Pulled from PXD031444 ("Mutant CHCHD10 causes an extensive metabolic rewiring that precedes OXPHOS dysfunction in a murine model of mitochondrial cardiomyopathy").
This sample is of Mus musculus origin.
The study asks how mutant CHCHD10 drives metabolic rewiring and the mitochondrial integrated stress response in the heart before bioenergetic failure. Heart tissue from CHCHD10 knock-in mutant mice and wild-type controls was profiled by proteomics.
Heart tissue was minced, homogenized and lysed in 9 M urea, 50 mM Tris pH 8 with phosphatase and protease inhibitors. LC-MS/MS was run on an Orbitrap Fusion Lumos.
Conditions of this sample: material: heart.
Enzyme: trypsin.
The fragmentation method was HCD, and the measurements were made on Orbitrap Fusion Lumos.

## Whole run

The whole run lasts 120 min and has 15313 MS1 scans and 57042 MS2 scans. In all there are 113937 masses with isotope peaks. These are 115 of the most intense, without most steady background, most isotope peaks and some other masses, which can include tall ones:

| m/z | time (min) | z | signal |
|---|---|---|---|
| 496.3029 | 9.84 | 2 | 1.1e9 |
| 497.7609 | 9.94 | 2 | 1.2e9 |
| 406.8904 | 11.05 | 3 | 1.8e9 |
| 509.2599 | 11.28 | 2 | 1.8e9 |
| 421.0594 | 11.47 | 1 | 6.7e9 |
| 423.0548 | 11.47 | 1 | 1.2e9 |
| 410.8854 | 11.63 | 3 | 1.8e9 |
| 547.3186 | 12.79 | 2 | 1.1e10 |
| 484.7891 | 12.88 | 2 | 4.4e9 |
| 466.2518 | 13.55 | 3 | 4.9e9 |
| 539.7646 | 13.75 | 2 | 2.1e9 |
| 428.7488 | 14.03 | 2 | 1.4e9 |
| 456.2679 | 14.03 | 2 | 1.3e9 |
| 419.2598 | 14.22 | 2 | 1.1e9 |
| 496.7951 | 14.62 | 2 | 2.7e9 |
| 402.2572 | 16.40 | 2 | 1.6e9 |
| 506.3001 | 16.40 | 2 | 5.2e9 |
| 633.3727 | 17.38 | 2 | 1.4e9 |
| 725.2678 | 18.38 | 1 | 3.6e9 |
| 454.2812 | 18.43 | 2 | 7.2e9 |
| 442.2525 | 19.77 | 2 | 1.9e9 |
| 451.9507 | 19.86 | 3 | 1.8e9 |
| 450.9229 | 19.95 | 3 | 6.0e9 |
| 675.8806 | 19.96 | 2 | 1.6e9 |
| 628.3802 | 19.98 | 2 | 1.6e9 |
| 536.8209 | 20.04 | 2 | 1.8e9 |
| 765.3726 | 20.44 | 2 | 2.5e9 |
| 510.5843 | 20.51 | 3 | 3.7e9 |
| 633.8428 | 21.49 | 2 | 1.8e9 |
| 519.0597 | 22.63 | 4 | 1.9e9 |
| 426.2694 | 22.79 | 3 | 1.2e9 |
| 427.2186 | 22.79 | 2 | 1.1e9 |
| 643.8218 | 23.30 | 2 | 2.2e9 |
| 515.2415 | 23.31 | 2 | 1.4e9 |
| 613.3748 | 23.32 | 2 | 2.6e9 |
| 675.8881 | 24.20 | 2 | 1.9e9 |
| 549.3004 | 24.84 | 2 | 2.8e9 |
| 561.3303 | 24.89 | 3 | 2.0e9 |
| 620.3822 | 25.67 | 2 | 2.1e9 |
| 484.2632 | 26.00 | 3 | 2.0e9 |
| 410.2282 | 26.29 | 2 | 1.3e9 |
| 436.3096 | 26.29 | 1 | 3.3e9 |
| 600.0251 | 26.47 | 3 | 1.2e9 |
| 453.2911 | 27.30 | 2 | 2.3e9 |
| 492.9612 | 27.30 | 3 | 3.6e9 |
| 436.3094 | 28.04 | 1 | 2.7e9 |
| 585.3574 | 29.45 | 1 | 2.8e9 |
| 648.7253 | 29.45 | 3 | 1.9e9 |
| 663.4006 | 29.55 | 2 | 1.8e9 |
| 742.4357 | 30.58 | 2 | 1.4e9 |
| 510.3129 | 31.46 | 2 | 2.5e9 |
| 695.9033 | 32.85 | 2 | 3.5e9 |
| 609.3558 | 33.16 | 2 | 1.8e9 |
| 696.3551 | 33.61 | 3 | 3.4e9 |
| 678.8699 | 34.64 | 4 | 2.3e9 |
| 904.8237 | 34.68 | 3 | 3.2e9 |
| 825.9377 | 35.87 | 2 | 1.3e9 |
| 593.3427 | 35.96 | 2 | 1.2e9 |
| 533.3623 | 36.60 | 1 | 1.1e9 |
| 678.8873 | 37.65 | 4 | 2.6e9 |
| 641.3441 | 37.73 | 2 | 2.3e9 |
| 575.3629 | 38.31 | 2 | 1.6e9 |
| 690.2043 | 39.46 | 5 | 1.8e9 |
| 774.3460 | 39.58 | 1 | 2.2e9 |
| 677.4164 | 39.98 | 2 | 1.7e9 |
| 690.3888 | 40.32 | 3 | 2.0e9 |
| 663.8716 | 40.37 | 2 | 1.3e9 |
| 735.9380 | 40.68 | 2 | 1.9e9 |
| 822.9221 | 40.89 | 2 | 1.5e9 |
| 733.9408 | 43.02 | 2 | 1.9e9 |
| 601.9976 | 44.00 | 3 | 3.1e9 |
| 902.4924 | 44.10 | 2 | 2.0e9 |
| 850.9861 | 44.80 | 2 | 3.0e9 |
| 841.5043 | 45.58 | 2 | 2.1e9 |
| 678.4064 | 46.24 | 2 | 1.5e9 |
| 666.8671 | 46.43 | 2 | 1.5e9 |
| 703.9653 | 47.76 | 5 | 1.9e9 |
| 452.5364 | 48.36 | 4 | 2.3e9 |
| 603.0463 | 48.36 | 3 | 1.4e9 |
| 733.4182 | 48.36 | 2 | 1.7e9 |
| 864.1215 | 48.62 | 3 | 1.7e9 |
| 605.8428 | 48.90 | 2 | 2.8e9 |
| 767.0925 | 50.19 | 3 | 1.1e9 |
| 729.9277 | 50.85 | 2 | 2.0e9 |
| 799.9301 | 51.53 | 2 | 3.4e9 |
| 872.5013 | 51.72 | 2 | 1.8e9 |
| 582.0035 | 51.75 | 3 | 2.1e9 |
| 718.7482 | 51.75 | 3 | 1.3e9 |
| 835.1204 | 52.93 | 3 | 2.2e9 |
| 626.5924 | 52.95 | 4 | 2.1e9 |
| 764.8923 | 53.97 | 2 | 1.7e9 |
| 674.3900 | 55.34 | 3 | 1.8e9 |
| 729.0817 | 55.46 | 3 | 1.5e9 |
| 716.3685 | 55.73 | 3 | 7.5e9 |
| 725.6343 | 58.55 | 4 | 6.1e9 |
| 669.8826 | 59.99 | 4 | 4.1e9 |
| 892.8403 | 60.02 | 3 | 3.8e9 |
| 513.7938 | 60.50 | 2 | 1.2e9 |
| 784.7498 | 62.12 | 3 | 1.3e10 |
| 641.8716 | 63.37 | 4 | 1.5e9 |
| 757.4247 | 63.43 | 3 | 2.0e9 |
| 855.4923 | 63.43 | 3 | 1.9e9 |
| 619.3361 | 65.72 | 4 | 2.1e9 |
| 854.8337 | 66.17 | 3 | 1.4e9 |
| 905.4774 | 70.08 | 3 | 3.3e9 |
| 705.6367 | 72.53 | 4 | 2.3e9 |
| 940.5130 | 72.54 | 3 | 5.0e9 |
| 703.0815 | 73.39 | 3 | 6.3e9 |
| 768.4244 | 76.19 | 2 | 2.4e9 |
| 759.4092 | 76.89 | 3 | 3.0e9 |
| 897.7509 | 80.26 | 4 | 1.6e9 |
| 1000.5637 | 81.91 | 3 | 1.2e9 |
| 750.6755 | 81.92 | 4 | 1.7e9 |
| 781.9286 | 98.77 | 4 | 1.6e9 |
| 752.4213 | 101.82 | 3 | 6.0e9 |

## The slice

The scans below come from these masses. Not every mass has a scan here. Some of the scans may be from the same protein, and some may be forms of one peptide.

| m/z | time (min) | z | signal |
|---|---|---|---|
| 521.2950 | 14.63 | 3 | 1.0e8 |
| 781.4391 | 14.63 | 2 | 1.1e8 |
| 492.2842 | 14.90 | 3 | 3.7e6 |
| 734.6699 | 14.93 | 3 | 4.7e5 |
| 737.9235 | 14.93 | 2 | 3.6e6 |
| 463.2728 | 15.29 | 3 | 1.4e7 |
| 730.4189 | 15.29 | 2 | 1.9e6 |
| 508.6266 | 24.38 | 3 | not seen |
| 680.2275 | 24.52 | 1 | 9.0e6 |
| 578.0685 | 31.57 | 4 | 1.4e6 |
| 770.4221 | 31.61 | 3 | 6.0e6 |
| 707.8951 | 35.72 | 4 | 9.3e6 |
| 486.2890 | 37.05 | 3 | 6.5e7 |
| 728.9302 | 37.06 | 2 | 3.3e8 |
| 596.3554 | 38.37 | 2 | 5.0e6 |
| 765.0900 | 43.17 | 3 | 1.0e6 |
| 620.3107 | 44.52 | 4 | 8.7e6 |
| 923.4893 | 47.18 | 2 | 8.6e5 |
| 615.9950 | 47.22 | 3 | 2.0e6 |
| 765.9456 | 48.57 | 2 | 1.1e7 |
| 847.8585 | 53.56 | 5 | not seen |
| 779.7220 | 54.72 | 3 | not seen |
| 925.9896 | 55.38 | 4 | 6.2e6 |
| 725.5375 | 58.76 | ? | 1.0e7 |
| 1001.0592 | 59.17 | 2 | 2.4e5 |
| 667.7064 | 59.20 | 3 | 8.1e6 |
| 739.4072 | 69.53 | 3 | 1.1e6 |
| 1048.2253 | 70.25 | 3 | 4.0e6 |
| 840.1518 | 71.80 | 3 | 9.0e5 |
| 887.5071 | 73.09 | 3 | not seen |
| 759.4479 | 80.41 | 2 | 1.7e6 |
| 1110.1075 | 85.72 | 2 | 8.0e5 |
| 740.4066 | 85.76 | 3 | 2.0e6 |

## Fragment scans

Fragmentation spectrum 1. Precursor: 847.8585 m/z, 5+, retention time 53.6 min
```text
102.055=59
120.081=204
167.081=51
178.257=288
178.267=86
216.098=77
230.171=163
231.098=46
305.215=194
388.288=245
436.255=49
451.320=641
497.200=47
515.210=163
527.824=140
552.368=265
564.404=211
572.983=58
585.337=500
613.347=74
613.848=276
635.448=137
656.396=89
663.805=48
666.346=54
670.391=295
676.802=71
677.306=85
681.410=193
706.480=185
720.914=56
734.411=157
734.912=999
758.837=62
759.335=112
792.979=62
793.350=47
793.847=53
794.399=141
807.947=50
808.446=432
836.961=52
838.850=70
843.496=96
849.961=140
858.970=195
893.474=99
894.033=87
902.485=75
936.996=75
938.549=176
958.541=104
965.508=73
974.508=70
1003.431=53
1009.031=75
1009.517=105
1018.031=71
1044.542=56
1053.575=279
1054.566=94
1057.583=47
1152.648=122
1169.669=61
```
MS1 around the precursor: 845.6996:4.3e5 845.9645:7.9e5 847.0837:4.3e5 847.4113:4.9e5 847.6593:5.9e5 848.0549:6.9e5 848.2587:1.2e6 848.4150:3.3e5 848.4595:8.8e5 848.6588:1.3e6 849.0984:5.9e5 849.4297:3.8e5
Assigned peaks:
* 451.320 = y(1)
* 552.368 = y(2)
* 681.410 = y(3)
* 938.549 = y(6)
* 734.411 = y(15)+++
* 527.824 = b(4)++
* 1169.669 = b(5)
* 585.337 = b(5)++
* 613.848 = b(6)++
* 670.391 = b(7)++
* 734.912 = b(8)++
* 808.446 = b(9)++
* 858.970 = b(10)++
* 902.485 = b(11)++
* 974.508 = b(13)++
* 1018.031 = b(14)++
* 1152.648 = b(5)-NH3
* 849.961 = b(10)-H2O++
* 893.474 = b(11)-H2O++
* 936.996 = b(12)-H2O++
* 965.508 = b(13)-H2O++
* 1009.031 = b(14)-H2O++
* 1009.517 = b(14)-NH3++
* 1044.542 = b(15)-H2O++
* 216.098 = internal NT
* 231.098 = internal TE
* 102.055 = imm(E)
* 120.081 = imm(F)
* 305.215 = cleaved tag
Interpretation: [TMTpro]-TK[TMTpro]SEN[Deamidated]GLEFTSSGSANTETTK[TMTpro]VNGSLETK[TMTpro] 0.99
Source protein: Non-selective voltage-gated ion channel VDAC1 (Vdac1, Q60932)

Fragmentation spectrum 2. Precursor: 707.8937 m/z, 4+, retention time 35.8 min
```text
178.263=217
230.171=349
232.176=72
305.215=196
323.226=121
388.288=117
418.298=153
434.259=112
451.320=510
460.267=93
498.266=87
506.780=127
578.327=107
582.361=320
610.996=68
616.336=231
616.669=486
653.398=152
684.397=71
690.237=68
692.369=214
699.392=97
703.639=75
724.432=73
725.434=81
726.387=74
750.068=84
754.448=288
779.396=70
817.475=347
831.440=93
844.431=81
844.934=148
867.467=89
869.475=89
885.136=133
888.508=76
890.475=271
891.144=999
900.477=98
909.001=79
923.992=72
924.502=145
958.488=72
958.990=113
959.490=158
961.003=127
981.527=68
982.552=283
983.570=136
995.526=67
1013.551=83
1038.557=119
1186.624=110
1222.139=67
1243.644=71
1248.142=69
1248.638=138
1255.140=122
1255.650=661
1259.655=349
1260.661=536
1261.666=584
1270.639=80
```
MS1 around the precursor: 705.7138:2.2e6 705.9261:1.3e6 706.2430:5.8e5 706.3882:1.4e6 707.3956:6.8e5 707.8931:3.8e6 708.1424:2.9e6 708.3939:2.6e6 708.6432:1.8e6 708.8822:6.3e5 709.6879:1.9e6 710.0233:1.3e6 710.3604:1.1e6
Assigned peaks:
* 451.320 = y(1)
* 582.361 = y(2)
* 653.398 = y(3)
* 754.448 = y(4)
* 869.475 = y(5)
* 982.552 = y(6)
* 909.001 = y(11)++
* 418.298 = b(1)
* 684.397 = b(3)
* 506.780 = b(6)++
* 923.992 = b(11)++
* 616.336 = b(11)+++
* 692.369 = b(13)+++
* 995.526 = b(6)-NH3
* 498.266 = b(6)-NH3++
* 703.639 = p-NH3++++
* 305.215 = cleaved tag
* 616.669 = b(11)+++ isotope
* 924.502 = b(11)++ isotope
Interpretation: [TMTpro]-LHERGDASK[TMTpro]EDIDTAMK[TMTpro] 0.99
Source protein: Hydroxyacyl-coenzyme A dehydrogenase, mitochondrial (Hadh, Q61425)

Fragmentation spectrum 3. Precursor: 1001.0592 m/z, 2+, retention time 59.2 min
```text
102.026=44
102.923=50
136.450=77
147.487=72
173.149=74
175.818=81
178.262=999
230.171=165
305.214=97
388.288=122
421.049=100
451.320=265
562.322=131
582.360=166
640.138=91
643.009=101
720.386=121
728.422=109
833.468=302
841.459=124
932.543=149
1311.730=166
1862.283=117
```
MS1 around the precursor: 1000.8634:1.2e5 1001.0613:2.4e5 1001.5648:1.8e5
Assigned peaks:
* 451.320 = y(1)
* 582.360 = y(2)
* 841.459 = y(4)
* 720.386 = b(4)
* 833.468 = b(5)
* 932.543 = b(6)
* 305.214 = cleaved tag
Interpretation: DGDK[TMTpro]LVVEC[Carbamidomethyl]VMK[TMTpro] 0.99
Source protein: Fatty acid-binding protein, adipocyte (Fabp4, P04117)

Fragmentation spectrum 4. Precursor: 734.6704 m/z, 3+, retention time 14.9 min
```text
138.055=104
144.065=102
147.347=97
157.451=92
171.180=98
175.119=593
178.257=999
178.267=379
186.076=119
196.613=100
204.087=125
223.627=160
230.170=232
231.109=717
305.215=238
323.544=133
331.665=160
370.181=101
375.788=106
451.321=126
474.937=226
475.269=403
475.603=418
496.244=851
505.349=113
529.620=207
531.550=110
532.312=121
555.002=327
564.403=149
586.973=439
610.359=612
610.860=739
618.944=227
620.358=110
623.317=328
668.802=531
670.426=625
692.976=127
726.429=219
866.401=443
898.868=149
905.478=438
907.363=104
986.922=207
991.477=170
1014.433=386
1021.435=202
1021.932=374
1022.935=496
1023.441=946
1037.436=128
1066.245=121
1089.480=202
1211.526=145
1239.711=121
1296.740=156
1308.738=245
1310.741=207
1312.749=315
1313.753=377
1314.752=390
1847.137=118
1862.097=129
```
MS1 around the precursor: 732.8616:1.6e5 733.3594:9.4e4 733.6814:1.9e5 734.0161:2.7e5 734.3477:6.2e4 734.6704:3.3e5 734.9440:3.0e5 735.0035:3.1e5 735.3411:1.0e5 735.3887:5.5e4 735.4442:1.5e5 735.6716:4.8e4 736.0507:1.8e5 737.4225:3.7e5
Assigned peaks:
* 175.119 = y(1)
* 223.627 = y(3)++
* 331.665 = y(5)++
* 991.477 = y(8)
* 496.244 = y(8)++
* 668.802 = y(11)++
* 898.868 = y(15)++
* 623.317 = b(3)
* 866.401 = b(5)
* 1211.526 = b(8)
* 1014.433 = b(15)++
* 1089.480 = y(9)-NH3
* 305.215 = cleaved tag
Interpretation: [TMTpro]-TGC[Carbamidomethyl]QDTEDTVESERDR 0.90
Source protein: Leucine-rich repeat-containing protein 2 (Lrrc2, Q8VDB8)

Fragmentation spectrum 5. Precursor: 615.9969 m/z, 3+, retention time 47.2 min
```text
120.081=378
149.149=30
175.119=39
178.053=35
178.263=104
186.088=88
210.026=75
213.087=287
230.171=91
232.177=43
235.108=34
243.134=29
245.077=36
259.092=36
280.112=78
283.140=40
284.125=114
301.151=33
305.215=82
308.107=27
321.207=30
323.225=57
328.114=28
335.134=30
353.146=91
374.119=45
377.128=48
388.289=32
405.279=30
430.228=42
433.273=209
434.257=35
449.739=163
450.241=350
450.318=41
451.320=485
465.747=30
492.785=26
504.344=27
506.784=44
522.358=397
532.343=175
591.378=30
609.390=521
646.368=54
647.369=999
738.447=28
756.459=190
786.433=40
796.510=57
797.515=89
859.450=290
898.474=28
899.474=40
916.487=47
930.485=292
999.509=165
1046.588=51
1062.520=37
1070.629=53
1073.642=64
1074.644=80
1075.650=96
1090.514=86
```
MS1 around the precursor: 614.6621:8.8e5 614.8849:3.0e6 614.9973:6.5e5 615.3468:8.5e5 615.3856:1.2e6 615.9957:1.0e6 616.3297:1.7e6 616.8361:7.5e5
Assigned peaks:
* 451.320 = y(1)
* 522.358 = y(2)
* 609.390 = y(3)
* 756.459 = y(4)
* 916.487 = y(5)
* 433.273 = b(1)
* 532.343 = b(2)
* 647.369 = b(3)
* 859.450 = b(5)
* 930.485 = b(6)
* 1090.514 = b(7)
* 591.378 = y(3)-H2O
* 738.447 = y(4)-H2O
* 898.474 = y(5)-H2O
* 449.739 = y(5)-H2O++
* 405.279 = a(1)
* 504.344 = a(2)
* 1062.520 = a(7)
* 213.087 = internal DP
* 235.108 = internal FS
* 280.112 = internal C[Carbamidomethyl]F-CO
* 284.125 = internal PDA
* 308.107 = internal C[Carbamidomethyl]F
* 328.114 = internal DPD
* 120.081 = imm(F)
* 305.215 = cleaved tag
Interpretation: [TMTpro]-QVDPDAC[Carbamidomethyl]FSAK[TMTpro] 0.99
Source protein: Non-selective voltage-gated ion channel VDAC1 (Vdac1, Q60932)

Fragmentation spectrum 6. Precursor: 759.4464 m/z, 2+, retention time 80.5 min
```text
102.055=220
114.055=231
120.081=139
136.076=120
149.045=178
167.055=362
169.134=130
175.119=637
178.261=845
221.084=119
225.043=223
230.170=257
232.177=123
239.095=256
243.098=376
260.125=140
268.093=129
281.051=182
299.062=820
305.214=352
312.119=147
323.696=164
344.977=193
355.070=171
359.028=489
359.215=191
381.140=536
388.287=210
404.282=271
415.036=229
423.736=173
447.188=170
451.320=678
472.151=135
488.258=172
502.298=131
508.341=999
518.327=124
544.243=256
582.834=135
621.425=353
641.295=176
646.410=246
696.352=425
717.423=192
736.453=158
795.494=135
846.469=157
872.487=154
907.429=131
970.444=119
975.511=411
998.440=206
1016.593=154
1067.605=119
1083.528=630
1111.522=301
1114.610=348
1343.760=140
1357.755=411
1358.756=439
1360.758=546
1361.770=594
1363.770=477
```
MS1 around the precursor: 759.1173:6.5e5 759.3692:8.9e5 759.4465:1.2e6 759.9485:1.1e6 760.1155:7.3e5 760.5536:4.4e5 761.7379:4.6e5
Assigned peaks:
* 175.119 = y(1)
* 502.298 = y(4)
* 872.487 = y(7)
* 1114.610 = y(9)
* 404.282 = b(1)
* 646.410 = b(3)
* 1016.593 = b(6)
* 102.055 = imm(E)
* 305.214 = cleaved tag
Interpretation: [TMTpro]-VLELQEVIDR 0.90
Source protein: Liprin-alpha 1 (Ppfia1, B8QI33)

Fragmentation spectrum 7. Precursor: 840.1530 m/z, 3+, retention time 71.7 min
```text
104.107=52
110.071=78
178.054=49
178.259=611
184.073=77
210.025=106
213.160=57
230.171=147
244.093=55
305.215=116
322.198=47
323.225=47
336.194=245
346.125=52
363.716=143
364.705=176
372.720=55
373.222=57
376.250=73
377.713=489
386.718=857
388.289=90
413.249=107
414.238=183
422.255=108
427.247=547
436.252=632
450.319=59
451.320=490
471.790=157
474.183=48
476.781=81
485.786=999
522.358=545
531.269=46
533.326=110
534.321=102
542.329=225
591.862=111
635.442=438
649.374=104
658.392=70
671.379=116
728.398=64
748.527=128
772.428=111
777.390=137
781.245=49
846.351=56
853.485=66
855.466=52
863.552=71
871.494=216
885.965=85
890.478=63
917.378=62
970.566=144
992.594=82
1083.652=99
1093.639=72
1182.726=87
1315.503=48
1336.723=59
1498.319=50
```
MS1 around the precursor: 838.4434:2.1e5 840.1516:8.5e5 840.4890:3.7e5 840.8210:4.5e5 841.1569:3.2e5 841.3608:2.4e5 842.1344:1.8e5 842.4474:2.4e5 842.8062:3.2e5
Assigned peaks:
* 451.320 = y(1)
* 522.358 = y(2)
* 635.442 = y(3)
* 748.527 = y(4)
* 863.552 = y(5)
* 992.594 = y(6)
* 1093.639 = y(7)
* 1336.723 = y(9)
* 376.250 = b(1)
* 534.321 = b(3)
* 671.379 = b(4)
* 336.194 = b(4)++
* 772.428 = b(5)
* 386.718 = b(5)++
* 871.494 = b(6)
* 436.252 = b(6)++
* 970.566 = b(7)
* 485.786 = b(7)++
* 1083.652 = b(8)
* 542.329 = b(8)++
* 1182.726 = b(9)
* 591.862 = b(9)++
* 649.374 = b(10)++
* 885.965 = b(14)++
* 377.713 = b(5)-H2O++
* 853.485 = b(6)-H2O
* 427.247 = b(6)-H2O++
* 476.781 = b(7)-H2O++
* 533.326 = b(8)-H2O++
* 213.160 = internal VL
* 244.093 = internal DQ
* 346.125 = internal TED
* 474.183 = internal DQTE
* 110.071 = imm(H)
* 305.215 = cleaved tag
Interpretation: [TMTpro]-ATGHTVVLVDQTEDILAK[TMTpro] 0.99
Source protein: Hydroxyacyl-coenzyme A dehydrogenase, mitochondrial (Hadh, Q61425)

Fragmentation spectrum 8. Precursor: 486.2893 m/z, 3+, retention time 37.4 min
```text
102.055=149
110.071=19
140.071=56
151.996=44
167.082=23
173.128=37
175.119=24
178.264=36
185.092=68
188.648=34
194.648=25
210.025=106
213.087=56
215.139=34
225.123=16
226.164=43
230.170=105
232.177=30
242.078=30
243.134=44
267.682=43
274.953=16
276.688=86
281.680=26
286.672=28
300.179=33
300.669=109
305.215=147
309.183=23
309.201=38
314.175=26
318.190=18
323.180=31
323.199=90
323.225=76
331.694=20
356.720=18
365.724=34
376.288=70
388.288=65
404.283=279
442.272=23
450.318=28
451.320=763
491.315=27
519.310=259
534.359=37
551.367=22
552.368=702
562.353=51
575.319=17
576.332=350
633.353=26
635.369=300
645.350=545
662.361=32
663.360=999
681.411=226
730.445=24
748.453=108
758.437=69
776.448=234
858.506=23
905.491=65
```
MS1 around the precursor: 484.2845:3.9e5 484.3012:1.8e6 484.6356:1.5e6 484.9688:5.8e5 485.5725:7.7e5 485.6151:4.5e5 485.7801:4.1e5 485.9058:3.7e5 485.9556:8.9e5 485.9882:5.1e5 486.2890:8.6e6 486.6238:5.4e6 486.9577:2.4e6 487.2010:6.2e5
Compared with scan 1, this peptide measures about 2778.41 Da lighter. The peaks in common include that scan's y(1), y(2) and y(3).
Assigned peaks:
* 451.320 = y(1)
* 226.164 = y(1)++
* 552.368 = y(2)
* 276.688 = y(2)++
* 681.411 = y(3)
* 404.283 = b(1)
* 519.310 = b(2)
* 576.332 = b(3)
* 663.360 = b(4)
* 776.448 = b(5)
* 905.491 = b(6)
* 534.359 = y(2)-H2O
* 267.682 = y(2)-H2O++
* 645.350 = b(4)-H2O
* 758.437 = b(5)-H2O
* 376.288 = a(1)
* 491.315 = a(2)
* 635.369 = a(4)
* 748.453 = a(5)
* 215.139 = internal LE-CO
* 225.123 = internal LE-H2O
* 243.134 = internal LE
* 102.055 = imm(E)
* 305.215 = cleaved tag
Interpretation: [TMTpro]-VN[Deamidated]GSLETK[TMTpro] 0.99
Source protein: Non-selective voltage-gated ion channel VDAC1 (Vdac1, Q60932)

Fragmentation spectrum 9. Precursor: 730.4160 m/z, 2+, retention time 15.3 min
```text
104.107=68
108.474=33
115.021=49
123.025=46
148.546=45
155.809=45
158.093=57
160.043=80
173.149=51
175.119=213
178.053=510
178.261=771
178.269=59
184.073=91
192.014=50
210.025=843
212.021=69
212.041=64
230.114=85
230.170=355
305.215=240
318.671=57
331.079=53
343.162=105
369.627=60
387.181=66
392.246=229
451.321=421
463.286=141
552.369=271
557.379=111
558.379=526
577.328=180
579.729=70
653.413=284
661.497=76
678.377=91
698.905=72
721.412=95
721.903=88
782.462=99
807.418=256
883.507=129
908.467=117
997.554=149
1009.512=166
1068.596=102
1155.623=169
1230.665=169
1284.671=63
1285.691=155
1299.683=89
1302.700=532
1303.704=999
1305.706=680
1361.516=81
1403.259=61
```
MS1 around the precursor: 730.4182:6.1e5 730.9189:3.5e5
Assigned peaks:
* 451.321 = y(1)
* 552.369 = y(2)
* 653.413 = y(3)
* 782.462 = y(4)
* 883.507 = y(5)
* 997.554 = y(6)
* 1068.596 = y(7)
* 392.246 = b(1)
* 463.286 = b(2)
* 577.328 = b(3)
* 678.377 = b(4)
* 807.418 = b(5)
* 908.467 = b(6)
* 1009.512 = b(7)
* 721.412 = p-H2O++
* 721.903 = p-NH3++
* 305.215 = cleaved tag
Interpretation: [TMTpro]-SANTETTK[TMTpro] 0.99
Source protein: Non-selective voltage-gated ion channel VDAC1 (Vdac1, Q60932)

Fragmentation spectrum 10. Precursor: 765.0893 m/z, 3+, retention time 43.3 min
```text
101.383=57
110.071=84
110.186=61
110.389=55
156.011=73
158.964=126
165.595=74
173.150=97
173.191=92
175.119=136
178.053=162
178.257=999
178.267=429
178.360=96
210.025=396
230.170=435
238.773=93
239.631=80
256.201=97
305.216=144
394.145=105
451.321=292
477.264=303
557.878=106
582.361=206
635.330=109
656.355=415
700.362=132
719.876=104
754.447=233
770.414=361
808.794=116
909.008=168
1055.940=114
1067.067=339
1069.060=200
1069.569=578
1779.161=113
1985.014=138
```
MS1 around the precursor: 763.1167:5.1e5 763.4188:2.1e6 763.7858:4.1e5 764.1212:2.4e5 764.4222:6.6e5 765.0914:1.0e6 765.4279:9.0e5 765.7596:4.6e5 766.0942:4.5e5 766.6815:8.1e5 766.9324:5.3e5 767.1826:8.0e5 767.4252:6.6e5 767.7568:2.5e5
Against scan 2, the neutral mass is about 535.30 Da lighter. Recurring here: scan 2's y(1), y(2), y(4) and y(11)++. Moved by the same mass, divided by the ion's charge: scan 2's b(11)++ to 656.355 (b(7)++ here).
Assigned peaks:
* 451.321 = y(1)
* 582.361 = y(2)
* 754.447 = y(4)
* 909.008 = y(11)++
* 477.264 = b(2)
* 635.330 = b(4)
* 656.355 = b(7)++
* 770.414 = b(9)++
* 305.216 = cleaved tag
Interpretation: [TMTpro]-GDASK[TMTpro]EDIDTAMK[TMTpro] 0.99
Source protein: Hydroxyacyl-coenzyme A dehydrogenase, mitochondrial (Hadh, Q61425)

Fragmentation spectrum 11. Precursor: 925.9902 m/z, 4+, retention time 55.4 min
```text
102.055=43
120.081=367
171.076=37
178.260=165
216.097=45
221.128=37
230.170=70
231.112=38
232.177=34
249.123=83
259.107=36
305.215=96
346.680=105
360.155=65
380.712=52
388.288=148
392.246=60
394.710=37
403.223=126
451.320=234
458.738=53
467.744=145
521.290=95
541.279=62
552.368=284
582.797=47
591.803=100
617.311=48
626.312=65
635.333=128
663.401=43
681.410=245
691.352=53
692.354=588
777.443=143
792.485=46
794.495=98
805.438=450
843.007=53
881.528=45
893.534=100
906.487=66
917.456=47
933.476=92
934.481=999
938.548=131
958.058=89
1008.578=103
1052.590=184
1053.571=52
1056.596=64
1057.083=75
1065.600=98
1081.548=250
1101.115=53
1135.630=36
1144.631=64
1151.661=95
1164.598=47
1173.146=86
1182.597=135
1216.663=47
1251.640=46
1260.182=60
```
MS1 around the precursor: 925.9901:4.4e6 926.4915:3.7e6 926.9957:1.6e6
Relative to scan 9, this peptide measures about 2241.11 Da heavier. Shared peaks include that scan's b(1), y(1) and y(2).
Assigned peaks:
* 451.320 = y(1)
* 552.368 = y(2)
* 681.410 = y(3)
* 794.495 = y(4)
* 881.528 = y(5)
* 938.548 = y(6)
* 1052.590 = y(7)
* 1151.661 = y(8)
* 792.485 = y(9)++
* 843.007 = y(10)++
* 893.534 = y(11)++
* 958.058 = y(12)++
* 1008.578 = y(13)++
* 1065.600 = y(14)++
* 1101.115 = y(15)++
* 1144.631 = y(16)++
* 1173.146 = y(17)++
* 1216.663 = y(18)++
* 1260.182 = y(19)++
* 392.246 = b(1)
* 521.290 = b(2)
* 635.333 = b(3)
* 692.354 = b(4)
* 805.438 = b(5)
* 934.481 = b(6)
* 1081.548 = b(7)
* 1182.597 = b(8)
* 663.401 = y(3)-H2O
* 1056.596 = y(14)-H2O++
* 1057.083 = y(14)-NH3++
* 1135.630 = y(16)-H2O++
* 917.456 = b(6)-NH3
* 777.443 = a(5)
* 906.487 = a(6)
* 216.097 = internal NT
* 221.128 = internal FT-CO
* 231.112 = internal FT-H2O
* 249.123 = internal FT
* 102.055 = imm(E)
* 120.081 = imm(F)
* 305.215 = cleaved tag
Interpretation: [TMTpro]-SENGLEFTSSGSANTETTK[TMTpro]VNGSLETK[TMTpro] 0.99
Source protein: Non-selective voltage-gated ion channel VDAC1 (Vdac1, Q60932)

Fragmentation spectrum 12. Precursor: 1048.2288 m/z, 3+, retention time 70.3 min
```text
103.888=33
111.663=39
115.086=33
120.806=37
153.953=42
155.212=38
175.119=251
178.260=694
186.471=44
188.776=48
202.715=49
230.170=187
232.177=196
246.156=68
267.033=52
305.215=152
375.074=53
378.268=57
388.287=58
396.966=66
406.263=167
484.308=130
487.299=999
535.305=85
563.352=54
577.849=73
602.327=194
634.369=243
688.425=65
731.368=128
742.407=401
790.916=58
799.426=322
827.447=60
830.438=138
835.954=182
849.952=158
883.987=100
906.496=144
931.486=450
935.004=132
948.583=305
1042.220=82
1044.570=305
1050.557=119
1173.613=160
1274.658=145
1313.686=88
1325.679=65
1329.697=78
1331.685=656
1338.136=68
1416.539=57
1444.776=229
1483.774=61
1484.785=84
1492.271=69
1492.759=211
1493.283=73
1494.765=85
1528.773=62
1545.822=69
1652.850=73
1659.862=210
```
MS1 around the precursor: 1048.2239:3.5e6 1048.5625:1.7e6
Assigned peaks:
* 175.119 = y(1)
* 246.156 = y(2)
* 487.299 = y(4)
* 602.327 = y(5)
* 731.368 = y(6)
* 830.438 = y(7)
* 931.486 = y(8)
* 1044.570 = y(9)
* 1173.613 = y(10)
* 1274.658 = y(11)
* 1331.685 = y(12)
* 1444.776 = y(13)
* 1545.822 = y(14)
* 1659.862 = y(15)
* 406.263 = b(1)
* 535.305 = b(2)
* 484.308 = b(3)++
* 634.369 = b(5)++
* 742.407 = b(7)++
* 799.426 = b(8)++
* 849.952 = b(9)++
* 906.496 = b(10)++
* 935.004 = b(11)++
* 1484.785 = b(21)++
* 790.916 = b(8)-NH3++
* 378.268 = a(1)
* 1042.220 = p-H2O+++
* 305.215 = cleaved tag
Interpretation: [TMTpro]-TEK[TMTpro]WNTDNTLGTEITVEDQLAR 0.99
Source protein: Non-selective voltage-gated ion channel VDAC1 (Vdac1, Q60932)

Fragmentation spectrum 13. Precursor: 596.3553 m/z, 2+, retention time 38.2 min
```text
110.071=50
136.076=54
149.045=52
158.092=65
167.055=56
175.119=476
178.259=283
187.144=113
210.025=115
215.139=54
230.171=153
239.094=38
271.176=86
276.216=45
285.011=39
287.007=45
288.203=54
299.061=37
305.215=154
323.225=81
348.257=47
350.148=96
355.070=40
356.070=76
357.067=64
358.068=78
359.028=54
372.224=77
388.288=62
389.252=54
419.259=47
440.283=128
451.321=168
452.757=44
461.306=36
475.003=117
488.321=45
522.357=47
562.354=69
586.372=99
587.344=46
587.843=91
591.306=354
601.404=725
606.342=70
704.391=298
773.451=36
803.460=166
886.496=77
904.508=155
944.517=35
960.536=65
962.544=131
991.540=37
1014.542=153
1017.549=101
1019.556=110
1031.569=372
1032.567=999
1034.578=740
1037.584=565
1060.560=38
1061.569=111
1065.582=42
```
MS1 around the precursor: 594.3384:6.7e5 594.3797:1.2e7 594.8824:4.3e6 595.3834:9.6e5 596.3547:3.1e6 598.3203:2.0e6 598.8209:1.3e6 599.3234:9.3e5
Assigned peaks:
* 175.119 = y(1)
* 288.203 = y(2)
* 389.252 = y(3)
* 488.321 = y(4)
* 601.404 = y(5)
* 773.451 = y(7)
* 419.259 = b(1)
* 591.306 = b(3)
* 704.391 = b(4)
* 803.460 = b(5)
* 904.508 = b(6)
* 158.092 = y(1)-NH3
* 271.176 = y(2)-NH3
* 372.224 = y(3)-NH3
* 886.496 = b(6)-H2O
* 587.843 = p-NH3++
* 305.215 = cleaved tag
Interpretation: [TMTpro]-NGDLVTIR 0.99
Source protein: Fatty acid-binding protein, adipocyte (Fabp4, P04117)

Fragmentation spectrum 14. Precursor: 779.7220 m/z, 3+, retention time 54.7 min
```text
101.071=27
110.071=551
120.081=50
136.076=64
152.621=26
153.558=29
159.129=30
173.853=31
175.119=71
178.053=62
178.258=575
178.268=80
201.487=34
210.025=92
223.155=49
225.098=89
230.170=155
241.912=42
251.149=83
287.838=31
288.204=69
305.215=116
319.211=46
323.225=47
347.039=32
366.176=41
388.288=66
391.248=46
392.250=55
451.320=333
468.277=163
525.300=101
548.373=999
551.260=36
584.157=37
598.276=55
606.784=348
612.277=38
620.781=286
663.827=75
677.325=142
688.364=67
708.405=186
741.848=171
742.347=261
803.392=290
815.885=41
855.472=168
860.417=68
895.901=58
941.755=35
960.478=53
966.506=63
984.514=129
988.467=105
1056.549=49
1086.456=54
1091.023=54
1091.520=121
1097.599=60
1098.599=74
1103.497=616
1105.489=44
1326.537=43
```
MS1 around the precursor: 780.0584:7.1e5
Assigned peaks:
* 451.320 = y(1)
* 548.373 = y(2)
* 708.405 = y(3)
* 855.472 = y(4)
* 984.514 = y(5)
* 1097.599 = y(6)
* 468.277 = b(1)
* 525.300 = b(2)
* 688.364 = b(3)
* 803.392 = b(4)
* 860.417 = b(5)
* 988.467 = b(6)
* 1103.497 = b(7)
* 620.781 = b(8)++
* 677.325 = b(9)++
* 741.848 = b(10)++
* 966.506 = y(5)-H2O
* 960.478 = a(6)
* 223.155 = internal HL-CO
* 251.149 = internal HL
* 366.176 = internal DHL
* 101.071 = imm(Q)
* 110.071 = imm(H)
* 120.081 = imm(F)
* 136.076 = imm(Y)
* 305.215 = cleaved tag
* 742.347 = b(10)++ isotope
* 1098.599 = y(6) isotope
Interpretation: [TMTpro]-YGYDGQDHLEFC[Carbamidomethyl]PK[TMTpro] 0.99
Source protein: Hereditary hemochromatosis protein homolog (Hfe, P70387)

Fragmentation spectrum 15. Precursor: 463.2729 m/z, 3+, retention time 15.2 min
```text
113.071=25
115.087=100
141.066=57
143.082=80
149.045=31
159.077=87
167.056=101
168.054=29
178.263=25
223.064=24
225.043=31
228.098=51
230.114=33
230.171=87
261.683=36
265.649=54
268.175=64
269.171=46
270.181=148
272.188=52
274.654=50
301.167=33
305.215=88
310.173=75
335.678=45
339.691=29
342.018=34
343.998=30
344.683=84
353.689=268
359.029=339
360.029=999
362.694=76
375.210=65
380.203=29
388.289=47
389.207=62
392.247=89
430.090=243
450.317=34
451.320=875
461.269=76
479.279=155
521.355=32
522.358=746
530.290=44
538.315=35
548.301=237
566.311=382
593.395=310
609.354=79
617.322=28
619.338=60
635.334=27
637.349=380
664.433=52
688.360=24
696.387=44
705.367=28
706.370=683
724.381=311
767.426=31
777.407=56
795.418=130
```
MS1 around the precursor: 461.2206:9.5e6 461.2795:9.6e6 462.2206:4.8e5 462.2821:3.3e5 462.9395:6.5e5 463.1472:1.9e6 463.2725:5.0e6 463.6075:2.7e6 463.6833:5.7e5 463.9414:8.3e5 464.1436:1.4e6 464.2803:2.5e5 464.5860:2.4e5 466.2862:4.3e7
Assigned peaks:
* 451.320 = y(1)
* 522.358 = y(2)
* 261.683 = y(2)++
* 593.395 = y(3)
* 664.433 = y(4)
* 392.247 = b(1)
* 479.279 = b(2)
* 566.311 = b(3)
* 637.349 = b(4)
* 724.381 = b(5)
* 795.418 = b(6)
* 461.269 = b(2)-H2O
* 548.301 = b(3)-H2O
* 619.338 = b(4)-H2O
* 706.370 = b(5)-H2O
* 777.407 = b(6)-H2O
* 538.315 = a(3)
* 609.354 = a(4)
* 696.387 = a(5)
* 767.426 = a(6)
* 115.087 = internal AA-CO
* 141.066 = internal SA-H2O
* 143.082 = internal AA
* 159.077 = internal SA
* 230.114 = internal ASA
* 305.215 = cleaved tag
Interpretation: [TMTpro]-SSSASAAAK[TMTpro] 0.99
Source protein: Hydroxyacyl-coenzyme A dehydrogenase, mitochondrial (Hadh, Q61425)

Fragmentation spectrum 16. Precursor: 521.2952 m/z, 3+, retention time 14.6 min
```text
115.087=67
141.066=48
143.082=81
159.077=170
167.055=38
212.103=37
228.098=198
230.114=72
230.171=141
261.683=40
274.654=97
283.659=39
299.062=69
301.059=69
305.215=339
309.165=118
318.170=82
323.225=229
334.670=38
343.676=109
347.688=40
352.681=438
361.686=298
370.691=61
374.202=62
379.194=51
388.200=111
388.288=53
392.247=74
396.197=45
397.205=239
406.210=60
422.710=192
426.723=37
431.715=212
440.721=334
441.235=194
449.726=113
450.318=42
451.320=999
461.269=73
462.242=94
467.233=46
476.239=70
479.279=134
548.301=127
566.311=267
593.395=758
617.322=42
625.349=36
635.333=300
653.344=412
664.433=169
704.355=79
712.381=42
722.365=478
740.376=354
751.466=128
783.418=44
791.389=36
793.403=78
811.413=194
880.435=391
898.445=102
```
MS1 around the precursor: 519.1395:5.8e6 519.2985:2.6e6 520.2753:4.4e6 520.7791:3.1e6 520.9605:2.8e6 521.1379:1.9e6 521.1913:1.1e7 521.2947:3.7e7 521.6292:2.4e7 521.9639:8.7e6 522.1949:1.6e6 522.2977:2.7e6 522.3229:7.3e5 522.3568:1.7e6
Relative to scan 15, the neutral mass is about 174.07 Da heavier. Recurring here: that scan's b(1), b(2), b(3), y(1), y(2)++, y(3) and y(4). Shifted by that mass: that scan's b(4) to 811.413 (b(6) here), b(5) to 898.445 (b(7) here).
Assigned peaks:
* 451.320 = y(1)
* 261.683 = y(2)++
* 593.395 = y(3)
* 664.433 = y(4)
* 751.466 = y(5)
* 392.247 = b(1)
* 479.279 = b(2)
* 566.311 = b(3)
* 653.344 = b(4)
* 740.376 = b(5)
* 811.413 = b(6)
* 898.445 = b(7)
* 461.269 = b(2)-H2O
* 548.301 = b(3)-H2O
* 635.333 = b(4)-H2O
* 722.365 = b(5)-H2O
* 793.403 = b(6)-H2O
* 880.435 = b(7)-H2O
* 625.349 = a(4)
* 712.381 = a(5)
* 783.418 = a(6)
* 115.087 = internal AA-CO
* 141.066 = internal SA-H2O
* 143.082 = internal AA
* 159.077 = internal SA
* 212.103 = internal ASA-H2O
* 230.114 = internal ASA
* 305.215 = cleaved tag
Interpretation: [TMTpro]-SSSSSASAAAK[TMTpro] 0.99
Source protein: Hydroxyacyl-coenzyme A dehydrogenase, mitochondrial (Hadh, Q61425)

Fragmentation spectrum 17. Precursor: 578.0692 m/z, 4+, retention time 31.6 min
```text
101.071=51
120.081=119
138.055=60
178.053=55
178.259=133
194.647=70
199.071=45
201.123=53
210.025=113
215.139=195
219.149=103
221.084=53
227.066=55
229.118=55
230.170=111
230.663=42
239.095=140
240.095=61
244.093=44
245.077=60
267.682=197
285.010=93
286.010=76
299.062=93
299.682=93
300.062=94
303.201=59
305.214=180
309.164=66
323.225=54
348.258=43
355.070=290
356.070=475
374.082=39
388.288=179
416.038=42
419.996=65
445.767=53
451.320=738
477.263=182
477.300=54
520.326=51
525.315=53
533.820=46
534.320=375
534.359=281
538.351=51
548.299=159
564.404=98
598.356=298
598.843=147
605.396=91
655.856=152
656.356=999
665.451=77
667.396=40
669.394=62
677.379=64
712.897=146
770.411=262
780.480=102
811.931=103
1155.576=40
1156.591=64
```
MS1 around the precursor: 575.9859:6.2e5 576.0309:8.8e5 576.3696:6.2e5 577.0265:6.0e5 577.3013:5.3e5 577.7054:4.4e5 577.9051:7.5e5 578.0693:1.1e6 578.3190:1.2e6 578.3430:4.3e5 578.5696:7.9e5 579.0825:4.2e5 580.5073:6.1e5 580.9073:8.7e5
Relative to scan 10, the neutral mass is about 16.00 Da heavier. Shared peaks include scan 10's b(2), b(7)++, b(9)++ and y(1). Moved by the same mass: scan 10's y(2) to 598.356.
Assigned peaks:
* 451.320 = y(1)
* 598.356 = y(2)
* 299.682 = y(2)++
* 669.394 = y(3)
* 477.263 = b(2)
* 548.299 = b(3)
* 534.320 = b(5)++
* 598.843 = b(6)++
* 656.356 = b(7)++
* 712.897 = b(8)++
* 770.411 = b(9)++
* 534.359 = y(2)-CH4SO
* 267.682 = y(2)-CH4SO++
* 605.396 = y(3)-CH4SO
* 525.315 = b(5)-H2O++
* 811.931 = b(10)-H2O++
* 201.123 = internal DI-CO
* 227.066 = internal ED-H2O
* 229.118 = internal DI
* 245.077 = internal ED
* 677.379 = internal K[TMTpro]ED
* 305.214 = cleaved tag
Interpretation: [TMTpro]-GDASK[TMTpro]EDIDTAM[Oxidation]K[TMTpro] 0.99
Source protein: Hydroxyacyl-coenzyme A dehydrogenase, mitochondrial (Hadh, Q61425)

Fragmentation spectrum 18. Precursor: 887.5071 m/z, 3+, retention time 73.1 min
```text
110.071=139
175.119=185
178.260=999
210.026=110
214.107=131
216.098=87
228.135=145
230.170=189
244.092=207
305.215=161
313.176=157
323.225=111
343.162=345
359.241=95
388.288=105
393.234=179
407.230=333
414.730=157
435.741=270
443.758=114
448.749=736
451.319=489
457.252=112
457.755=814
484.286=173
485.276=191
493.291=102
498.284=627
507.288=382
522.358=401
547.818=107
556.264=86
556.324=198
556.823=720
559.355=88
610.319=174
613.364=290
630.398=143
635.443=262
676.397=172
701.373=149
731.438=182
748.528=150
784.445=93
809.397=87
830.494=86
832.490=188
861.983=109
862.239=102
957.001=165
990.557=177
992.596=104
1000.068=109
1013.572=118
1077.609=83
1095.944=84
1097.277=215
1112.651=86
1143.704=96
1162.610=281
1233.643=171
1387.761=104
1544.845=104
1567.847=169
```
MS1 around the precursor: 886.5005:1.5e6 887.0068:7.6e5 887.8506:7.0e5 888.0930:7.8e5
Against scan 7, the neutral mass is about 142.06 Da heavier. Recurring here: that scan's y(1), y(2), y(3), y(4) and y(6). Shifted by that mass, divided by the ion's charge: scan 7's b(3) to 676.397 (b(5) here), b(4)++ to 407.230 (b(6)++ here), b(5)++ to 457.755 (b(7)++ here), b(6) to 1013.572 (b(8) here), b(6)++ to 507.288 (b(8)++ here).
Assigned peaks:
* 451.319 = y(1)
* 522.358 = y(2)
* 635.443 = y(3)
* 748.528 = y(4)
* 992.596 = y(6)
* 676.397 = b(5)
* 407.230 = b(6)++
* 457.755 = b(7)++
* 1013.572 = b(8)
* 507.288 = b(8)++
* 1112.651 = b(9)
* 556.823 = b(9)++
* 613.364 = b(10)++
* 784.445 = b(13)++
* 957.001 = b(16)++
* 448.749 = b(7)-H2O++
* 498.284 = b(8)-H2O++
* 547.818 = b(9)-H2O++
* 216.098 = internal DQ-CO
* 244.092 = internal DQ
* 343.162 = internal VDQ
* 110.071 = imm(H)
* 305.215 = cleaved tag
Interpretation: [TMTpro]-AAATGHTVVLVDQTEDILAK[TMTpro] 0.99
Source protein: Hydroxyacyl-coenzyme A dehydrogenase, mitochondrial (Hadh, Q61425)

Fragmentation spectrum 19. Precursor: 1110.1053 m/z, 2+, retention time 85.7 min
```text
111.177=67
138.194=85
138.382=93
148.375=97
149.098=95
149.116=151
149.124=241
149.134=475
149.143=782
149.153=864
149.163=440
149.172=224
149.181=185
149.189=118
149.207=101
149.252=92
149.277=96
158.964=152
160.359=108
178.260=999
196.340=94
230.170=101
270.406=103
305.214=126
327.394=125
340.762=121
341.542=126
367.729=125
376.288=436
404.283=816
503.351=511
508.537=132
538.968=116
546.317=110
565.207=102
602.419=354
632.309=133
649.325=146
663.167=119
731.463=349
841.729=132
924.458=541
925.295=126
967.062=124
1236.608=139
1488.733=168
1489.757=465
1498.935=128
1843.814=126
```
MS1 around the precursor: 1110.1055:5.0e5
Assigned peaks:
* 649.325 = y(5)
* 924.458 = y(7)
* 404.283 = b(1)
* 503.351 = b(2)
* 602.419 = b(3)
* 731.463 = b(4)
* 632.309 = y(5)-NH3
* 376.288 = a(1)
* 305.214 = cleaved tag
Interpretation: [TMTpro]-VVVEPVGPVDFQPETFR 0.90
Source protein: Large ribosomal subunit protein mL37 (Mrpl37, Q921S7)

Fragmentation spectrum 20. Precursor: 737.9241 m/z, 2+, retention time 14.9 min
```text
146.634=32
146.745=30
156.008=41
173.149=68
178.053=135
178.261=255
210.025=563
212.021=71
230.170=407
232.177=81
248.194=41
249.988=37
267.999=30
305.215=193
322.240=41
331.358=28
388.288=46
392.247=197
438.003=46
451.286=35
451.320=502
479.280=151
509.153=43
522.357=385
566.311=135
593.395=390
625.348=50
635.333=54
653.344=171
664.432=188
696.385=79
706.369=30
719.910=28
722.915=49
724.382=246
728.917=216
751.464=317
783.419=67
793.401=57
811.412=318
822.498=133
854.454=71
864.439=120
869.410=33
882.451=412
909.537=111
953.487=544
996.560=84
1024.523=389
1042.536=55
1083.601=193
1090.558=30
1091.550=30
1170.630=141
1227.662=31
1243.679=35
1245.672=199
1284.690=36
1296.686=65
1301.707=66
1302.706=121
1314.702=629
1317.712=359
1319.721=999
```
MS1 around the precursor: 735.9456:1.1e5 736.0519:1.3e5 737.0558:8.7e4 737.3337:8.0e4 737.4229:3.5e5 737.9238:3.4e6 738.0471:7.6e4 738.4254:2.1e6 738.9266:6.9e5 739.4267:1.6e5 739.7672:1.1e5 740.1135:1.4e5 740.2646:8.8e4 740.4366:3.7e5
Relative to scan 16, this peptide measures about 87.03 Da lighter. Recurring here: that scan's b(1), b(2), b(3), b(4), y(1), y(3), y(4) and y(5). Shifted by that mass: scan 16's b(6) to 724.382 (b(5) here), b(7) to 811.412 (b(6) here).
Assigned peaks:
* 451.320 = y(1)
* 522.357 = y(2)
* 593.395 = y(3)
* 664.432 = y(4)
* 751.464 = y(5)
* 822.498 = y(6)
* 909.537 = y(7)
* 996.560 = y(8)
* 1083.601 = y(9)
* 392.247 = b(1)
* 479.280 = b(2)
* 566.311 = b(3)
* 653.344 = b(4)
* 724.382 = b(5)
* 811.412 = b(6)
* 882.451 = b(7)
* 953.487 = b(8)
* 1024.523 = b(9)
* 635.333 = b(4)-H2O
* 706.369 = b(5)-H2O
* 793.401 = b(6)-H2O
* 864.439 = b(7)-H2O
* 451.286 = a(2)
* 625.348 = a(4)
* 696.385 = a(5)
* 783.419 = a(6)
* 854.454 = a(7)
* 728.917 = p-H2O++
* 305.215 = cleaved tag
Interpretation: [TMTpro]-SSSSASAAAK[TMTpro] 0.99
Source protein: Hydroxyacyl-coenzyme A dehydrogenase, mitochondrial (Hadh, Q61425)

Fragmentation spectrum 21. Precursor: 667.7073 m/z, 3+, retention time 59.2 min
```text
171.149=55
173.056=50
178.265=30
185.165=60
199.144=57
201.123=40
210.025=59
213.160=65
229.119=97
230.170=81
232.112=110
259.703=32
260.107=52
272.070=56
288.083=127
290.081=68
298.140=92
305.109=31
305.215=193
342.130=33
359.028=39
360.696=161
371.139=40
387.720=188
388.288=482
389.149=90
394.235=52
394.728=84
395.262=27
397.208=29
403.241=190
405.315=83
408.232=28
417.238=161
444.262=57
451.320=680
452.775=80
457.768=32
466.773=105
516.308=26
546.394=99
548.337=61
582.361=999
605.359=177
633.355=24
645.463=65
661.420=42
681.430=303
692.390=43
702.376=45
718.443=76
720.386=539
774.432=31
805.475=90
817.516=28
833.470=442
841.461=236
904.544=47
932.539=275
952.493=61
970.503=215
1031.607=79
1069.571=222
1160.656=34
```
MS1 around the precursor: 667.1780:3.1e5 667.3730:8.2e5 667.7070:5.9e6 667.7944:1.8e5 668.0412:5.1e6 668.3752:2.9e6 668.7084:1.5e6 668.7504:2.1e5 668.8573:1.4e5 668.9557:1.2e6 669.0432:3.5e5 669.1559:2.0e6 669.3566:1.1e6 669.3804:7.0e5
Same neutral mass as scan 3, at another charge and at about the same time. Recurring here: that scan's b(4), b(5), b(6), y(1), y(2) and y(4).
Assigned peaks:
* 451.320 = y(1)
* 582.361 = y(2)
* 681.430 = y(3)
* 841.461 = y(4)
* 970.503 = y(5)
* 1069.571 = y(6)
* 173.056 = b(2)
* 288.083 = b(3)
* 720.386 = b(4)
* 360.696 = b(4)++
* 833.470 = b(5)
* 417.238 = b(5)++
* 932.539 = b(6)
* 466.773 = b(6)++
* 1031.607 = b(7)
* 516.308 = b(7)++
* 1160.656 = b(8)
* 952.493 = y(5)-H2O
* 702.376 = b(4)-H2O
* 408.232 = b(5)-H2O++
* 457.768 = b(6)-H2O++
* 692.390 = a(4)
* 805.475 = a(5)
* 904.544 = a(6)
* 171.149 = internal VV-CO
* 185.165 = internal LV-CO
* 199.144 = internal VV
* 201.123 = internal VE-CO
* 213.160 = internal LV
* 229.119 = internal VE
* 232.112 = internal C[Carbamidomethyl]V-CO
* 260.107 = internal C[Carbamidomethyl]V
* 272.070 = internal EC[Carbamidomethyl]-H2O
* 290.081 = internal EC[Carbamidomethyl]
* 371.139 = internal VEC[Carbamidomethyl]-H2O
* 389.149 = internal VEC[Carbamidomethyl]
* 546.394 = internal K[TMTpro]L
* 548.337 = internal DK[TMTpro]
* 605.359 = internal GDK[TMTpro]
* 645.463 = internal K[TMTpro]LV
* 661.420 = internal DK[TMTpro]L
* 718.443 = internal GDK[TMTpro]L
* 305.215 = cleaved tag
Interpretation: DGDK[TMTpro]LVVEC[Carbamidomethyl]VMK[TMTpro] 0.99
Source protein: Fatty acid-binding protein, adipocyte (Fabp4, P04117)

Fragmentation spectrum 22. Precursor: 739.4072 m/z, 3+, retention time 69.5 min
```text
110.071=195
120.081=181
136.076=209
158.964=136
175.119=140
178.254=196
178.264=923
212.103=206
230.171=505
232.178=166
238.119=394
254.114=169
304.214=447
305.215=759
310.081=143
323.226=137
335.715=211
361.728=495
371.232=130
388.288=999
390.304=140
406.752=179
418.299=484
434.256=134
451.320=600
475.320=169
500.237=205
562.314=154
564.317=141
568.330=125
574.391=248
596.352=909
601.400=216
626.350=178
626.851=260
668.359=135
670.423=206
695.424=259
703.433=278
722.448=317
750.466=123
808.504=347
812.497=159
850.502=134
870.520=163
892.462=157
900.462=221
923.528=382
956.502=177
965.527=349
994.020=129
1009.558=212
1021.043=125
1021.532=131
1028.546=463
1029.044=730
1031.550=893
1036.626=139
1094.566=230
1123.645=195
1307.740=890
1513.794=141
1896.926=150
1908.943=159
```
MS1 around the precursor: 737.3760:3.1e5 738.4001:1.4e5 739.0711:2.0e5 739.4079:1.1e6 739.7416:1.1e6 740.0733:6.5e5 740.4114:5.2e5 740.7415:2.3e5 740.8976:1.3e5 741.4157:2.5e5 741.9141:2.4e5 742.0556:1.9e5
Assigned peaks:
* 451.320 = y(1)
* 304.214 = y(2)++
* 722.448 = y(3)
* 361.728 = y(3)++
* 1009.558 = y(6)
* 626.350 = y(8)++
* 1513.794 = y(10)
* 418.299 = b(1)
* 475.320 = b(2)
* 574.391 = b(3)
* 703.433 = b(4)
* 850.502 = b(5)
* 965.527 = b(6)
* 1094.566 = b(7)
* 390.304 = a(1)
* 120.081 = imm(F)
* 305.215 = cleaved tag
* 626.851 = y(8)++ isotope
Interpretation: [TMTpro]-LGVEFDEITADDRK[TMTpro] 0.99
Source protein: Fatty acid-binding protein, adipocyte (Fabp4, P04117)

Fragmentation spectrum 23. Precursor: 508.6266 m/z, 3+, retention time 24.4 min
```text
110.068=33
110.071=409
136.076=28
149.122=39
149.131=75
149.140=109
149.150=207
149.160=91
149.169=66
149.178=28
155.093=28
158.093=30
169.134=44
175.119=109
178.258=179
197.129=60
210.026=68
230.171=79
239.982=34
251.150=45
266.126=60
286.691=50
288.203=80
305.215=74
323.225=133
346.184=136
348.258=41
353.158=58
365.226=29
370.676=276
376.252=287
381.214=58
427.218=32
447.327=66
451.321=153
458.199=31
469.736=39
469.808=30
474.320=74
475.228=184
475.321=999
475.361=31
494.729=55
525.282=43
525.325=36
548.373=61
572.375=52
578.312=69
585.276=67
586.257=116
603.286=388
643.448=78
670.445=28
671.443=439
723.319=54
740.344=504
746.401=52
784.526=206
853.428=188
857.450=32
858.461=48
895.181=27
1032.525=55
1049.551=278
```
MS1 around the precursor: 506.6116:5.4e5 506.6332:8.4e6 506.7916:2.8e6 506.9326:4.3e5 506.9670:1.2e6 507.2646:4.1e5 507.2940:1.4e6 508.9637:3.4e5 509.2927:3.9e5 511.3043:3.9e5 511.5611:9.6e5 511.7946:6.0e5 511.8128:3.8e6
Assigned peaks:
* 175.119 = y(1)
* 346.184 = y(3)
* 475.228 = y(4)
* 603.286 = y(5)
* 740.344 = y(6)
* 370.676 = y(6)++
* 853.428 = y(7)
* 427.218 = y(7)++
* 1049.551 = y(9)
* 525.282 = y(9)++
* 376.252 = b(1)
* 475.321 = b(2)
* 572.375 = b(3)
* 671.443 = b(4)
* 784.526 = b(5)
* 525.325 = b(7)++
* 158.093 = y(1)-NH3
* 458.199 = y(4)-NH3
* 585.276 = y(5)-H2O
* 586.257 = y(5)-NH3
* 723.319 = y(6)-NH3
* 1032.525 = y(9)-NH3
* 348.258 = a(1)
* 447.327 = a(2)
* 643.448 = a(4)
* 169.134 = internal VP-CO
* 197.129 = internal VP
* 251.150 = internal IH
* 266.126 = internal HQ
* 110.071 = imm(H)
* 305.215 = cleaved tag
Interpretation: [TMTpro]-AVPVIHQEGNR 0.99
Source protein: AH receptor-interacting protein (Aip, O08915)

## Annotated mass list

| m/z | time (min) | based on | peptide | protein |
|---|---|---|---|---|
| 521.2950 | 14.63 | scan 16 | [TMTpro]-SSSSSASAAAK[TMTpro] | Hadh |
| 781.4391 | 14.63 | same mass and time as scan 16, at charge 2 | [TMTpro]-SSSSSASAAAK[TMTpro] | Hadh |
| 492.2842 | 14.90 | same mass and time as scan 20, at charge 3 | [TMTpro]-SSSSASAAAK[TMTpro] | Hadh |
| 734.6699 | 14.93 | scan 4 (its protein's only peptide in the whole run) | [TMTpro]-TGC[Carbamidomethyl]QDTEDTVESERDR | Lrrc2 (rests on one peptide) |
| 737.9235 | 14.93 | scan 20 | [TMTpro]-SSSSASAAAK[TMTpro] | Hadh |
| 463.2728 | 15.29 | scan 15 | [TMTpro]-SSSASAAAK[TMTpro] | Hadh |
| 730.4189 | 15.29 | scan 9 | [TMTpro]-SANTETTK[TMTpro] | Vdac1 |
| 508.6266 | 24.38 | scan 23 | [TMTpro]-AVPVIHQEGNR | Aip |
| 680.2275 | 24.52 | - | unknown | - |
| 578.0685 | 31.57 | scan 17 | [TMTpro]-GDASK[TMTpro]EDIDTAM[Oxidation]K[TMTpro] | Hadh |
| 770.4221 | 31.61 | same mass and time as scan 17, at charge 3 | [TMTpro]-GDASK[TMTpro]EDIDTAM[Oxidation]K[TMTpro] | Hadh |
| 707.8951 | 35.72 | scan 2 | [TMTpro]-LHERGDASK[TMTpro]EDIDTAMK[TMTpro] | Hadh |
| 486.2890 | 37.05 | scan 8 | [TMTpro]-VN[Deamidated]GSLETK[TMTpro] | Vdac1 |
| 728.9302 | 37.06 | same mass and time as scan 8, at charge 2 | [TMTpro]-VN[Deamidated]GSLETK[TMTpro] | Vdac1 |
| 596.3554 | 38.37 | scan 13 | [TMTpro]-NGDLVTIR | Fabp4 |
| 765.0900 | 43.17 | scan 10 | [TMTpro]-GDASK[TMTpro]EDIDTAMK[TMTpro] | Hadh |
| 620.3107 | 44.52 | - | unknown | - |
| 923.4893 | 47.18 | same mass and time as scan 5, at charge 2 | [TMTpro]-QVDPDAC[Carbamidomethyl]FSAK[TMTpro] | Vdac1 |
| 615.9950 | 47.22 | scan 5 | [TMTpro]-QVDPDAC[Carbamidomethyl]FSAK[TMTpro] | Vdac1 |
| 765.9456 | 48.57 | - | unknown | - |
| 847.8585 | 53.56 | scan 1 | [TMTpro]-TK[TMTpro]SEN[Deamidated]GLEFTSSGSANTETTK[TMTpro]VNGSLETK[TMTpro] | Vdac1 |
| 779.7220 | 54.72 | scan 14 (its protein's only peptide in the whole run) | [TMTpro]-YGYDGQDHLEFC[Carbamidomethyl]PK[TMTpro] | Hfe (rests on one peptide) |
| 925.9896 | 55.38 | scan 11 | [TMTpro]-SENGLEFTSSGSANTETTK[TMTpro]VNGSLETK[TMTpro] | Vdac1 |
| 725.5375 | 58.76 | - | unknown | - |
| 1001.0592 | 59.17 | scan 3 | DGDK[TMTpro]LVVEC[Carbamidomethyl]VMK[TMTpro] | Fabp4 |
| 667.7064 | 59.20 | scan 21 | DGDK[TMTpro]LVVEC[Carbamidomethyl]VMK[TMTpro] | Fabp4 |
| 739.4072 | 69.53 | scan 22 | [TMTpro]-LGVEFDEITADDRK[TMTpro] | Fabp4 |
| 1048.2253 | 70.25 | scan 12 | [TMTpro]-TEK[TMTpro]WNTDNTLGTEITVEDQLAR | Vdac1 |
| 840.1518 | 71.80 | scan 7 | [TMTpro]-ATGHTVVLVDQTEDILAK[TMTpro] | Hadh |
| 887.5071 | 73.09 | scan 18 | [TMTpro]-AAATGHTVVLVDQTEDILAK[TMTpro] | Hadh |
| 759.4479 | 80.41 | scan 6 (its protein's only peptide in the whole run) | [TMTpro]-VLELQEVIDR | Ppfia1 (rests on one peptide) |
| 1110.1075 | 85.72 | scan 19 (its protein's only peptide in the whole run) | [TMTpro]-VVVEPVGPVDFQPETFR | Mrpl37 (rests on one peptide) |
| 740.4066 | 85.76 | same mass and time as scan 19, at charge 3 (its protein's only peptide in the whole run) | [TMTpro]-VVVEPVGPVDFQPETFR | Mrpl37 (rests on one peptide) |

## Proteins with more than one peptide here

- Scans 1, 5, 8, 9, 11 and 12: 6 peptides of Non-selective voltage-gated ion channel VDAC1 (Vdac1, Q60932). These scans cover residues 46-74, 85-106 and 239-249 of its 296 residues.
- Scans 2, 7, 10, 15, 16, 17, 18 and 20: 7 peptides of Hydroxyacyl-coenzyme A dehydrogenase, mitochondrial (Hadh, Q61425). These scans cover residues 13-23, 46-65 and 233-249 of its 314 residues.
- Scans 3, 13, 21 and 22: 3 peptides of Fatty acid-binding protein, adipocyte (Fabp4, P04117). These scans cover residues 46-53, 67-80 and 110-121 of its 132 residues.